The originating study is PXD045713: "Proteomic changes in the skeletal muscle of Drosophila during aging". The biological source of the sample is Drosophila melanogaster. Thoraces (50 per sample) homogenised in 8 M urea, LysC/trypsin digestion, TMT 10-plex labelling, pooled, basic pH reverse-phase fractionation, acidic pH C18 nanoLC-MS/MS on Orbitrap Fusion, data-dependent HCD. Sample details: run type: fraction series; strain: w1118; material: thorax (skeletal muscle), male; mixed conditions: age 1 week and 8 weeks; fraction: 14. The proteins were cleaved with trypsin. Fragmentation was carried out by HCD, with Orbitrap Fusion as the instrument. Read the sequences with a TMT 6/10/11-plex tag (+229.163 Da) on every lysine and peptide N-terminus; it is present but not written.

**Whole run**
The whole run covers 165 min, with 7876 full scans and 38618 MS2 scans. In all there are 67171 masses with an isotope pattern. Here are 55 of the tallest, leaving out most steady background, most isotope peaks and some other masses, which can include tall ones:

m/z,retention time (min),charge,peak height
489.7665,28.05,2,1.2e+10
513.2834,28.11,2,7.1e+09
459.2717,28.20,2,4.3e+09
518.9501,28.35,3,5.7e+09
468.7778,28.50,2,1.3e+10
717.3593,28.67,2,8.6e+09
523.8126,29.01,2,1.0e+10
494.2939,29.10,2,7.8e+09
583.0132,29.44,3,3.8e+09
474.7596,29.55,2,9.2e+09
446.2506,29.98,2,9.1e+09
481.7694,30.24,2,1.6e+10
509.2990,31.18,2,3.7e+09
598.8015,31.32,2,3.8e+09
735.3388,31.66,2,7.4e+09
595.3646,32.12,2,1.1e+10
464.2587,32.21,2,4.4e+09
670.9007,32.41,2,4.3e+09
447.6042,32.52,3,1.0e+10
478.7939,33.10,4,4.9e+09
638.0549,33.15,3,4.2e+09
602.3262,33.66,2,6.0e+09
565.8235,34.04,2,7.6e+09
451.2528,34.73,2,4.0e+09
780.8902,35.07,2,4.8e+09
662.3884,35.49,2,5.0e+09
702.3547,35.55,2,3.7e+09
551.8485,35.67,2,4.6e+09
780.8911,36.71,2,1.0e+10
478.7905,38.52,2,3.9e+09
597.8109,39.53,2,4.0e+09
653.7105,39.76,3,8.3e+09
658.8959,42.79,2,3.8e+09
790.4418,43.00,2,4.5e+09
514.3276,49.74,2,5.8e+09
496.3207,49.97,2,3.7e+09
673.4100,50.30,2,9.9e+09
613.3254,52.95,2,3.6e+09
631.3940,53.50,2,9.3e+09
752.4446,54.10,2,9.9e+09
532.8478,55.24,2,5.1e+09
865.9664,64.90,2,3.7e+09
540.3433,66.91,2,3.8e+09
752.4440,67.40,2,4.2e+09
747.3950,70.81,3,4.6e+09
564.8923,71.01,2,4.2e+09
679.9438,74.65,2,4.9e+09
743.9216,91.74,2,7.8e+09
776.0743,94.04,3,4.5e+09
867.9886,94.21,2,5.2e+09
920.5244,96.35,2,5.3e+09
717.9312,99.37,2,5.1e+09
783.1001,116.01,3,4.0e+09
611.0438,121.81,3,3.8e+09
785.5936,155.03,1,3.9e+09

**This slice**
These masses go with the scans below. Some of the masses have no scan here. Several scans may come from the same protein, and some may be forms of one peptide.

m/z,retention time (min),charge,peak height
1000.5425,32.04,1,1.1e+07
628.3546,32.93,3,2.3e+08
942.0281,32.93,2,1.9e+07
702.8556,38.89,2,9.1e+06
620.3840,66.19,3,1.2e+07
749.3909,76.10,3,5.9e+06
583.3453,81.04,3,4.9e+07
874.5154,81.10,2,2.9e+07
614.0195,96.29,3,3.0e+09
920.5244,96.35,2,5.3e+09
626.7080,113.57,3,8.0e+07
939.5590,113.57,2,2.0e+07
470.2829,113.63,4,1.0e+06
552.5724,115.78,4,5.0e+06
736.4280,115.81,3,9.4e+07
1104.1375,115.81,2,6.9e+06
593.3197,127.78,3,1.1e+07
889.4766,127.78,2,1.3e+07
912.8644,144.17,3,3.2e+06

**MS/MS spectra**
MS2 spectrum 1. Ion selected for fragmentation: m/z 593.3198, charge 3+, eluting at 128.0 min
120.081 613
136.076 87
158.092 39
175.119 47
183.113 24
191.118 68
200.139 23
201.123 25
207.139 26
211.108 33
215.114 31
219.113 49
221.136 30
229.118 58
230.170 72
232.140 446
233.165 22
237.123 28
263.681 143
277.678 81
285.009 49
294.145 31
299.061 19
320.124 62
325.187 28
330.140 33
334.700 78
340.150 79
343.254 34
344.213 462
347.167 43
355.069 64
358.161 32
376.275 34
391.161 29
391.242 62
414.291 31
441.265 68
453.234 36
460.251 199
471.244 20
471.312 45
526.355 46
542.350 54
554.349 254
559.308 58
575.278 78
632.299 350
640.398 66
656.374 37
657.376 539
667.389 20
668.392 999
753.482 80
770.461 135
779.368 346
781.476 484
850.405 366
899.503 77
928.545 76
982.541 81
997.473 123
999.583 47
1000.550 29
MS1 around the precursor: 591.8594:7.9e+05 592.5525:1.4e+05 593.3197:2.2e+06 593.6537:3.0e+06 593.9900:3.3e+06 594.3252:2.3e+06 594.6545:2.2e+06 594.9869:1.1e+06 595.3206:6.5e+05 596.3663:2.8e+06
Peak labels:
y1 +R: 175.119
y2 +G: 232.140
y3 +D: 347.167
y4 +I: 460.251
y5 +D: 575.278
y6 +G: 632.299
y7 +F: 779.368
y8 +A: 850.405
y9 +F: 997.473
b1 +N: 344.213
b2 +P: 441.265
b3 +L: 554.349
b4 +N: 668.392
b5 +L: 781.476
b6 +F: 928.545
b7 +A: 999.583
y1-NH3: 158.092
y2-NH3: 215.114
y3-NH3: 330.140
a3: 526.355
a4: 640.398
a5: 753.482
int FA-CO: 191.118
int DI-CO: 201.123
int FA: 219.113
int DI: 229.118
int FGD: 320.124
int PLN: 325.187
int AFGD: 391.161
int PLNLFA: 656.374
imm(F): 120.081
intact tag: 230.170
Leading candidate: NPLNLFAFGDIDGR
ID confidence: 99%

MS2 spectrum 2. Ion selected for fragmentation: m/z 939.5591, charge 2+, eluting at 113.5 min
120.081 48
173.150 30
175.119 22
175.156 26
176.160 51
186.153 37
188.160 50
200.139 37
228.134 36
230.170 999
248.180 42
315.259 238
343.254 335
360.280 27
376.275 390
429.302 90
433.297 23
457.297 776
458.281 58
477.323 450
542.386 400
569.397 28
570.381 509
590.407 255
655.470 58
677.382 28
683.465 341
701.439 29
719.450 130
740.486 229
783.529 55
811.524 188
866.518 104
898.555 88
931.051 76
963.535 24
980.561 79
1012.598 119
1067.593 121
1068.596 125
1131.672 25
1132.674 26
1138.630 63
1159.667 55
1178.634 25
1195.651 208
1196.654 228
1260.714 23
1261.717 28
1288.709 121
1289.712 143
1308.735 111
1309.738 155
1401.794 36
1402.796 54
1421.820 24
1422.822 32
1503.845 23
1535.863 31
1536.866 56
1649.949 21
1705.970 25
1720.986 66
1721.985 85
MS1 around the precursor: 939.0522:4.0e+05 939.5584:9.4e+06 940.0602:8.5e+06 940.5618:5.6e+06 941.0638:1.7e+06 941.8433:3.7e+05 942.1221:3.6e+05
Peak labels:
y1 +K: 376.275
y2 +T: 477.323
y3 +I: 590.407
y4 +E: 719.450
y5 +F: 866.518
y6 +N: 980.561
y7 +S: 1067.593
y8 +A: 1138.630
y9 +G: 1195.651
y10 +L: 1308.735
y11 +I: 1421.820
y12 +N: 1535.863
b1 +L: 343.254
b2 +N: 457.297
b3 +I: 570.381
b4 +L: 683.465
b5 +G: 740.486
b6 +A: 811.524
b7 +S: 898.555
b8 +N: 1012.598
b9 +F: 1159.667
b10 +E: 1288.709
b11 +I: 1401.794
y4-H2O: 701.439
y6-NH3: 963.535
y9-NH3: 1178.634
a1: 315.259
a2: 429.302
a3: 542.386
a4: 655.470
a6: 783.529
a9: 1131.672
a10: 1260.714
p-NH3++: 931.051
int NI-CO: 200.139
int NI: 228.134
imm(F): 120.081
intact tag: 230.170
y7 isotope: 1068.596
a9 isotope: 1132.674
y9 isotope: 1196.654
a10 isotope: 1261.717
b10 isotope: 1289.712
y10 isotope: 1309.738
b11 isotope: 1402.796
y11 isotope: 1422.822
y12 isotope: 1536.866
Leading candidate: LNILGASNFEITK
ID confidence: 99%

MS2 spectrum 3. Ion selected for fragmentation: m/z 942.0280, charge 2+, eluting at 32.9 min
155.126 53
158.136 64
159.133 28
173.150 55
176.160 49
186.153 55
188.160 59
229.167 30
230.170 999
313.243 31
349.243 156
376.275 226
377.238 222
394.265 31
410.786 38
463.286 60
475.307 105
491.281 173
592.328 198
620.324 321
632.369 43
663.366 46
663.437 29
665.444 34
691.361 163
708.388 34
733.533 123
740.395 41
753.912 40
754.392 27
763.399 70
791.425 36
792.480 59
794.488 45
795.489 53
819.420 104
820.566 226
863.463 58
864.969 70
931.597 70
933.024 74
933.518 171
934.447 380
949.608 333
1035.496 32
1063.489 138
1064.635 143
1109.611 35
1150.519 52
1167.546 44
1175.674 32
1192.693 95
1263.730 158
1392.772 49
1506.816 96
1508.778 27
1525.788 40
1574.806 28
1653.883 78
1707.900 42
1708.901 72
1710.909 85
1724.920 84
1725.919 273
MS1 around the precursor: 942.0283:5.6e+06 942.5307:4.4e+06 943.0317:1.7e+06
Peak labels:
y1 +K: 376.275
y2 +K: 733.533
y3 +S: 820.566
y4 +E: 949.608
y5 +D: 1064.635
y6 +Q: 1192.693
y7 +A: 1263.730
y7++: 632.369
y8 +E: 1392.772
y9 +N: 1506.816
y9++: 753.912
b1 +F: 377.238
b2 +N: 491.281
b3 +E: 620.324
b4 +A: 691.361
b5 +Q: 819.420
b6 +D: 934.447
b7 +E: 1063.489
b8 +S: 1150.519
b9++ +K: 754.392
y4-H2O: 931.597
y6-NH3: 1175.674
a1: 349.243
a2: 463.286
a3: 592.328
a4: 663.366
a5: 791.425
a7: 1035.496
p-H2O++: 933.024
p-NH3++: 933.518
intact tag: 230.170
Leading candidate: FNEAQDESKK
ID confidence: 99%

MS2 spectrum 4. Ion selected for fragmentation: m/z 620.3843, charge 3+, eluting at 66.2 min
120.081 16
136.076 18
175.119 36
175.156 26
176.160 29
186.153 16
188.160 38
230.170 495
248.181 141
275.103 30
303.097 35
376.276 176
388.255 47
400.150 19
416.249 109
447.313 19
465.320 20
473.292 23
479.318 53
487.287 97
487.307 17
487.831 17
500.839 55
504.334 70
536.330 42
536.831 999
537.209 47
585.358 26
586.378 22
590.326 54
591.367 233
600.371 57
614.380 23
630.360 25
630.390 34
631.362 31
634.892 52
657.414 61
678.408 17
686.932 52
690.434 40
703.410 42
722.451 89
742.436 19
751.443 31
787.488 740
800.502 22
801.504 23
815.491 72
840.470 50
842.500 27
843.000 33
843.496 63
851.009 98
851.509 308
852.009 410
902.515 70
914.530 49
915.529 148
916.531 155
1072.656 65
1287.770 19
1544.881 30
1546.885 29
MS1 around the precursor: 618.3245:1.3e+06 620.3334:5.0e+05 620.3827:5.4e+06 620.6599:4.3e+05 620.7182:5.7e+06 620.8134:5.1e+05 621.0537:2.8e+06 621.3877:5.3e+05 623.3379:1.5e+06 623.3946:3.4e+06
Peak labels:
y1 +K: 376.276
y2 +Q: 504.334
y3 +S: 591.367
y4 +V: 690.434
y5 +P: 787.488
y6 +D: 902.515
y7++ +K: 630.390
y8++ +L: 686.932
y9++ +A: 722.451
b1 +W: 416.249
b2 +A: 487.287
b3 +L: 600.371
b4++ +K: 479.318
b5 +D: 1072.656
b5++: 536.831
b6++ +P: 585.358
b7++ +V: 634.892
b8++ +S: 678.408
b9++ +Q: 742.436
y2-NH3: 487.307
a1: 388.255
p-H2O+++: 614.380
int KD: 473.292
int LKD: 586.378
int ALKD: 657.414
intact tag: 230.170
Leading candidate: WALKDPVSQK
ID confidence: 99%

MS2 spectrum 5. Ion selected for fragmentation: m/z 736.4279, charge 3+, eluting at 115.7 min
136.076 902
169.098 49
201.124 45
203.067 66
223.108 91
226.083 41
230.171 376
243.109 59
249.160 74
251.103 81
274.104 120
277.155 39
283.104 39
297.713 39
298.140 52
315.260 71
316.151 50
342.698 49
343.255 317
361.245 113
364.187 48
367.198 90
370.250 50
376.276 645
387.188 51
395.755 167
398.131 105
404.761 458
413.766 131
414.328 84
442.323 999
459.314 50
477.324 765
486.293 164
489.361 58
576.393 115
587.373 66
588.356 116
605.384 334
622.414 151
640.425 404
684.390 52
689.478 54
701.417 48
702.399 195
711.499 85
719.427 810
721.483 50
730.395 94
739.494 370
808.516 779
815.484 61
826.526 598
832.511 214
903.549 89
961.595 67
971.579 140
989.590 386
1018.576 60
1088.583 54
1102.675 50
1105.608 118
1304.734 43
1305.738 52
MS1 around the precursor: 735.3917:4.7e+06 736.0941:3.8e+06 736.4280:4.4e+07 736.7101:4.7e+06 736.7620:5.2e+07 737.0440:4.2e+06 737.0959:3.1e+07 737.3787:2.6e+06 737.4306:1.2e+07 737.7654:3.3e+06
Peak labels:
y1 +K: 376.276
y2 +T: 477.324
y3 +Q: 605.384
y4 +N: 719.427
y5 +I: 832.511
y6 +A: 903.549
y7 +D: 1018.576
y8 +S: 1105.608
b1 +L: 343.255
b2 +V: 442.323
b4 +PT: 640.425
b5 +V: 739.494
b6 +S: 826.526
b7 +Y: 989.590
b8 +I: 1102.675
b10 +SD: 1304.734
y2-H2O: 459.314
y3-H2O: 587.373
y3-NH3: 588.356
y4-H2O: 701.417
y4-NH3: 702.399
y5-NH3: 815.484
y8-NH3: 1088.583
b4-H2O: 622.414
b5-H2O: 721.483
b6-H2O: 808.516
b7-H2O: 971.579
a1: 315.260
a2: 414.328
a5: 711.499
a7: 961.595
int TV: 201.124
int SD: 203.067
int SY-CO: 223.108
int NQ: 243.109
int YI-CO: 249.160
int SY: 251.103
int SDA: 274.104
int YI: 277.155
int ISD-H2O: 298.140
int ISD: 316.151
int SYI: 364.187
int ISDA: 387.188
imm(Y): 136.076
intact tag: 230.171
b10 isotope: 1305.738
Leading candidate: LVPTVSYISDAINQTK
ID confidence: 99%

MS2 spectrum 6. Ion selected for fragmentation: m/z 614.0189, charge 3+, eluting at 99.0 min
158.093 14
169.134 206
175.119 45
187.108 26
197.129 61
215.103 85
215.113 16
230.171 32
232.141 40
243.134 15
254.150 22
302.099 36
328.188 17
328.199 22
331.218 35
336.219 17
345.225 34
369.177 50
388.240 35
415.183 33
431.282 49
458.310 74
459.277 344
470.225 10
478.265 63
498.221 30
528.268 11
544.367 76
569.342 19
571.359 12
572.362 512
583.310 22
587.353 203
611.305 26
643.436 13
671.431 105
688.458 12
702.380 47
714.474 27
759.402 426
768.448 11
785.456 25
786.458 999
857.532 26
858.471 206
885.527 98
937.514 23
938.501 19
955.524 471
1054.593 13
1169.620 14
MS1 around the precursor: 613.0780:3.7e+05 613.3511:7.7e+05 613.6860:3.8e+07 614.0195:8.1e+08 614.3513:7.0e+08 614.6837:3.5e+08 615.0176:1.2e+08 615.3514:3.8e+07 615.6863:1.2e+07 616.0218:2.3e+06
Peak labels:
y1 +R: 175.119
y2 +G: 232.141
y3 +L: 345.225
y4 +L: 458.310
y5 +E: 587.353
y6 +D: 702.380
y7 +G: 759.402
y8 +V: 858.471
y9 +P: 955.524
y9++: 478.265
y10 +V: 1054.593
y11 +D: 1169.620
b1 +T: 331.218
b2 +G: 388.240
b3 +A: 459.277
b4 +I: 572.362
b5 +V: 671.431
b6 +D: 786.458
b7 +V: 885.527
y1-NH3: 158.093
y2-NH3: 215.113
y3-NH3: 328.199
y5-H2O: 569.342
y9-H2O: 937.514
y9-NH3: 938.501
b6-H2O: 768.448
a3: 431.282
a4: 544.367
a5: 643.436
a7: 857.532
int VP-CO: 169.134
int VD-CO: 187.108
int VP: 197.129
int VD: 215.103
int EL: 243.134
int PVG: 254.150
int GDE: 302.099
int IVD: 328.188
int PVGD: 369.177
int GDEL: 415.183
int PVGDE: 498.221
int PVGDEL: 611.305
intact tag: 230.171
Leading candidate: TGAIVDVPVGDELLGR
ID confidence: 99%

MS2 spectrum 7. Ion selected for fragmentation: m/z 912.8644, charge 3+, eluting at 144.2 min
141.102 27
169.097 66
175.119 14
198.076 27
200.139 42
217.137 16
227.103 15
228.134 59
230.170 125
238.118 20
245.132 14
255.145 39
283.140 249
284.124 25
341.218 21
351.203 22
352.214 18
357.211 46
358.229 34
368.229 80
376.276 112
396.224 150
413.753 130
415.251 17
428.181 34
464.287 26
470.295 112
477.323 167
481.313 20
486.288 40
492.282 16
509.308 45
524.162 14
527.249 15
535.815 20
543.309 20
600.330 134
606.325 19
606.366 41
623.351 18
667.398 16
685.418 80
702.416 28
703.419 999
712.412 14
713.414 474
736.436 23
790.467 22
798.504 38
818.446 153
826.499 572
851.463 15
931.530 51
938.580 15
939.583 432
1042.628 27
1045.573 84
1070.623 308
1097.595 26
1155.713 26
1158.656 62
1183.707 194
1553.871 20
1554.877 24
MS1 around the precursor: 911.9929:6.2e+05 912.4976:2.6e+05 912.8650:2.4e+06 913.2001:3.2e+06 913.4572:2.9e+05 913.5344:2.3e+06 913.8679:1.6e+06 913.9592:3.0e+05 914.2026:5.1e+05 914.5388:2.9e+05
Peak labels:
y1 +K: 376.276
y2 +T: 477.323
y3 +E: 606.366
y4 +P: 703.419
y4++: 352.214
y5 +D: 818.446
y6 +L: 931.530
y7 +N: 1045.573
y8 +L: 1158.656
y12: 1553.871
b1 +Q: 358.229
b2 +G: 415.251
b3 +A: 486.288
b4 +G: 543.309
b5 +G: 600.330
b6 +L: 713.414
b7 +I: 826.499
b8 +L: 939.583
b9 +M: 1070.623
b10 +L: 1183.707
a6: 685.418
a7: 798.504
a9: 1042.628
a10: 1155.713
int PA-CO: 141.102
int PA: 169.097
int NI-CO: 200.139
int LM-CO: 217.137
int PE: 227.103
int NI: 228.134
int LM: 245.132
int PAN: 283.140
int NIL: 341.218
int LPAN: 396.224
int PANIL: 509.308
int PANILN: 623.351
intact tag: 230.170
y12 isotope: 1554.877
Leading candidate: QGAGGLILMLPANILNLDPETK
ID confidence: 99%

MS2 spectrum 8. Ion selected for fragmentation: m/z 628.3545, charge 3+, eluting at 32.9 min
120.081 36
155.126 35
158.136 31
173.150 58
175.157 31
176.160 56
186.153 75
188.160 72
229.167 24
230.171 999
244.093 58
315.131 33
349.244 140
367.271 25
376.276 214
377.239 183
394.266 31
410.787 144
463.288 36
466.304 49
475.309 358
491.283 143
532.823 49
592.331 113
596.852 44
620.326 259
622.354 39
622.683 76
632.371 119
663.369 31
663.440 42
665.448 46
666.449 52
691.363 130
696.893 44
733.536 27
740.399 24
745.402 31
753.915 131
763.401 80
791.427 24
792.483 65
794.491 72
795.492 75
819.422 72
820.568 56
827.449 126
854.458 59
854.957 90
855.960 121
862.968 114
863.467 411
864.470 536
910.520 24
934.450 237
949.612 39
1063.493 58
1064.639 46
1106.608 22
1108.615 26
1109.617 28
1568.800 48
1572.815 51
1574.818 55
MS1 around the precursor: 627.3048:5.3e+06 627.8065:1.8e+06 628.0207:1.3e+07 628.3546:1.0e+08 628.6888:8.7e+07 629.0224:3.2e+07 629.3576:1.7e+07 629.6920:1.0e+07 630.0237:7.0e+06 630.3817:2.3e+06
The same neutral mass as scan 3, in a different charge state and at about the same time. Shared peaks include that scan's b7, y1, y2, y3, y4, y5, y7++ and y9++.
Peak labels:
y1 +K: 376.276
y2 +K: 733.536
y2++: 367.271
y3 +S: 820.568
y3++: 410.787
y4 +E: 949.612
y4++: 475.309
y5 +D: 1064.639
y5++: 532.823
y6++ +Q: 596.852
y7++ +A: 632.371
y8++ +E: 696.893
y9++ +N: 753.915
b1 +F: 377.239
b2 +N: 491.283
b3 +E: 620.326
b4 +A: 691.363
b5 +Q: 819.422
b6 +D: 934.450
b7 +E: 1063.493
y4-H2O++: 466.304
a1: 349.244
a2: 463.288
a3: 592.331
a4: 663.369
a5: 791.427
p-H2O+++: 622.354
p-NH3+++: 622.683
int NE: 244.093
int NEA: 315.131
imm(F): 120.081
intact tag: 230.171
Leading candidate: FNEAQDESKK
ID confidence: 99%

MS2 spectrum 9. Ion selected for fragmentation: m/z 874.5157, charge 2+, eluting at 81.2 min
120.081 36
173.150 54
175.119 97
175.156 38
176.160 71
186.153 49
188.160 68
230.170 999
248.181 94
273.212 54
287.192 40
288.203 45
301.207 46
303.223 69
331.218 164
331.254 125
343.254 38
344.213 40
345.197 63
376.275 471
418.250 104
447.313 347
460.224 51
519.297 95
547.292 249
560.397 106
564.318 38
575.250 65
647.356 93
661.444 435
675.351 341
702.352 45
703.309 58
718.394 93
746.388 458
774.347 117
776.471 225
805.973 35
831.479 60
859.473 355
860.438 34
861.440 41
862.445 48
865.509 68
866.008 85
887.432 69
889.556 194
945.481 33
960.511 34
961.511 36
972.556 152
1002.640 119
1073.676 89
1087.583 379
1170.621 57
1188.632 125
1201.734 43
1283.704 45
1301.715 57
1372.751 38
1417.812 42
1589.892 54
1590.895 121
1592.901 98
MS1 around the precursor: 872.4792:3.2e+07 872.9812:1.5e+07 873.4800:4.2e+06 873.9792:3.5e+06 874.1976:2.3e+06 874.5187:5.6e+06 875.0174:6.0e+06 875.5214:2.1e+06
Peak labels:
y1 +K: 376.275
y2 +A: 447.313
y3 +I: 560.397
y4 +T: 661.444
y5 +D: 776.471
y6 +L: 889.556
y7 +L: 1002.640
y8 +A: 1073.676
y9 +Q: 1201.734
y11 +SE: 1417.812
b1 +T: 331.218
b2 +S: 418.250
b3 +E: 547.292
b4 +Q: 675.351
b5 +A: 746.388
b6 +L: 859.473
b7 +L: 972.556
b8 +D: 1087.583
b9 +T: 1188.632
b10 +I: 1301.715
b11 +A: 1372.751
b9-H2O: 1170.621
b10-H2O: 1283.704
a1: 303.223
a3: 519.297
a4: 647.356
a5: 718.394
a6: 831.479
p-H2O++: 865.509
p-NH3++: 866.008
intact tag: 230.170
Leading candidate: TSEQALLDTIAK
ID confidence: 99%

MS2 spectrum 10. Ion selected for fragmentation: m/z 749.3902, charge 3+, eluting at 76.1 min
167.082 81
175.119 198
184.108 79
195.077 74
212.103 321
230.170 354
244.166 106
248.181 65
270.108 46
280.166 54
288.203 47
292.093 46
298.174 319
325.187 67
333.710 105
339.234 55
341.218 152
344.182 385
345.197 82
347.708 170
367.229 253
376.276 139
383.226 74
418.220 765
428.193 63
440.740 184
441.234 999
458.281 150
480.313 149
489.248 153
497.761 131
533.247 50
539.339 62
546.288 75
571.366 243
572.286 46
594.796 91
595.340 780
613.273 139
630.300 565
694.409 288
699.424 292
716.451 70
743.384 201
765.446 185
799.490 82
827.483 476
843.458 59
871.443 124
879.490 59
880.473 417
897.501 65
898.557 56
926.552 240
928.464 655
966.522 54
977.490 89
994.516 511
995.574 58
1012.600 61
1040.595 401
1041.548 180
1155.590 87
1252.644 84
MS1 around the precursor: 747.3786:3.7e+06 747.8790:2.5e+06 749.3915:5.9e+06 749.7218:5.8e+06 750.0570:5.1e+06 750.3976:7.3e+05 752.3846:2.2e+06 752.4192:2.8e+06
Peak labels:
y1 +R: 175.119
y3 +GW: 418.220
y4 +D: 533.247
y5 +P: 630.300
y6 +L: 743.384
y7 +Q: 871.443
y8 +G: 928.464
y9 +L: 1041.548
y10 +N: 1155.590
y11 +P: 1252.644
b1 +H: 367.229
b2 +L: 480.313
b3 +D: 595.340
b3++: 298.174
b4 +V: 694.409
b4++: 347.708
b5 +A: 765.446
b5++: 383.226
b6 +D: 880.473
b6++: 440.740
b7 +N: 994.516
b7++: 497.761
b8++ +P: 546.288
y5-NH3: 613.273
b7-NH3: 977.490
b7-NH3++: 489.248
b9-NH3++: 594.796
a1: 339.234
a7: 966.522
int NP-CO: 184.108
int NP: 212.103
int PDG: 270.108
int PNL: 325.187
intact tag: 230.170
Leading candidate: HLDVADNPNLGQLPDGWR
ID confidence: 99%

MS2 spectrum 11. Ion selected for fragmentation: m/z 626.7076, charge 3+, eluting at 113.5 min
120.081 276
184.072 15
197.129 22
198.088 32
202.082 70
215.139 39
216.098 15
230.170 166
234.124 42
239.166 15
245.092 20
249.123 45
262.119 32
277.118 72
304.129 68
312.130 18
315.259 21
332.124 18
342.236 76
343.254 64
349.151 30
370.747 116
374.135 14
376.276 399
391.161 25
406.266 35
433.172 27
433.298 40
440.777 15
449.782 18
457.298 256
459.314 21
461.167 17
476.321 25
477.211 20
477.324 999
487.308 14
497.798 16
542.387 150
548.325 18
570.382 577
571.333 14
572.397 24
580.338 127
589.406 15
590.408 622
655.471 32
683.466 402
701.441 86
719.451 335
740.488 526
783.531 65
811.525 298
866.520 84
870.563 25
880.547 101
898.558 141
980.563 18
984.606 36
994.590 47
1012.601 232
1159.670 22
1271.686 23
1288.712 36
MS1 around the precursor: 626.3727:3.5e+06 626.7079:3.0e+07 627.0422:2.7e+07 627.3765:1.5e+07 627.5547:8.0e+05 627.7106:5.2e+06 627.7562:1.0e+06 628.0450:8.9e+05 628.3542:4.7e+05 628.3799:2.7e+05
Same neutral mass as scan 2, at another charge and at about the same time. The peaks in common include that scan's b9, b10, y1, y2, y3, y4, y5 and y6.
Peak labels:
y1 +K: 376.276
y2 +T: 477.324
y2++: 239.166
y3 +I: 590.408
y4 +E: 719.451
y5 +F: 866.520
y6 +N: 980.563
b1 +L: 343.254
b2 +N: 457.298
b3 +I: 570.382
b4 +L: 683.466
b5 +G: 740.488
b6 +A: 811.525
b7 +S: 898.558
b8 +N: 1012.601
b9 +F: 1159.670
b10 +E: 1288.712
y2-H2O: 459.314
y3-H2O: 572.397
y4-H2O: 701.441
b7-H2O: 880.547
b8-H2O: 994.590
b10-NH3: 1271.686
a1: 315.259
a3: 542.387
a4: 655.471
a6: 783.531
a7: 870.563
a8: 984.606
int SN-H2O: 184.072
int IT-H2O: 197.129
int GAS-H2O: 198.088
int SN: 202.082
int IT: 215.139
int GAS: 216.098
int NF-CO: 234.124
int FE-CO: 249.123
int NF: 262.119
int FE: 277.118
int SNF: 349.151
int NFE: 391.161
imm(F): 120.081
intact tag: 230.170
Leading candidate: LNILGASNFEITK
ID confidence: 99%

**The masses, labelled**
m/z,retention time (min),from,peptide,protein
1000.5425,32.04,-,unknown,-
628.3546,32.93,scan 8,FNEAQDESKK,blw
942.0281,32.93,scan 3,FNEAQDESKK,blw
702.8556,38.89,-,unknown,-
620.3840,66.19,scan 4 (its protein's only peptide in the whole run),WALKDPVSQK,Npc2g (rests on one peptide)
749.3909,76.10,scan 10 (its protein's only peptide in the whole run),HLDVADNPNLGQLPDGWR,cDIP (rests on one peptide)
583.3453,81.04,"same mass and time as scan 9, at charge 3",TSEQALLDTIAK,blw
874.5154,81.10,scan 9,TSEQALLDTIAK,blw
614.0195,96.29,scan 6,TGAIVDVPVGDELLGR,blw
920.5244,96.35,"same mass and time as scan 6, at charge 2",TGAIVDVPVGDELLGR,blw
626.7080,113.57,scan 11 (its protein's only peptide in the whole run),LNILGASNFEITK,Jhbp3 (rests on one peptide)
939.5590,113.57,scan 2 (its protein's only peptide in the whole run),LNILGASNFEITK,Jhbp3 (rests on one peptide)
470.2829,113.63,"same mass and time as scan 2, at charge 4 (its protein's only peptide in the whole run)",LNILGASNFEITK,Jhbp3 (rests on one peptide)
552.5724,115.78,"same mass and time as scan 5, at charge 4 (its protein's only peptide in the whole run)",LVPTVSYISDAINQTK,Acox1 (rests on one peptide)
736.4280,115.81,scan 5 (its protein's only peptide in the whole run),LVPTVSYISDAINQTK,Acox1 (rests on one peptide)
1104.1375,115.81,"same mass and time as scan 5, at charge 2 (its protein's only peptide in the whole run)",LVPTVSYISDAINQTK,Acox1 (rests on one peptide)
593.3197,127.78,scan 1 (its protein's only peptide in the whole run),NPLNLFAFGDIDGR,anon-EST:Posey268 (rests on one peptide)
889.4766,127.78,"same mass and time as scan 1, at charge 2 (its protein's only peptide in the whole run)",NPLNLFAFGDIDGR,anon-EST:Posey268 (rests on one peptide)
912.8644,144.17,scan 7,QGAGGLILMLPANILNLDPETK,Nicalin (Q8MZ34)

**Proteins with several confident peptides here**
- Scans 3, 6, 8 and 9: 3 peptides of ATP synthase subunit alpha, mitochondrial (blw, P35381). These scans cover residues 133-148, 231-240 and 516-527 of its 552 residues.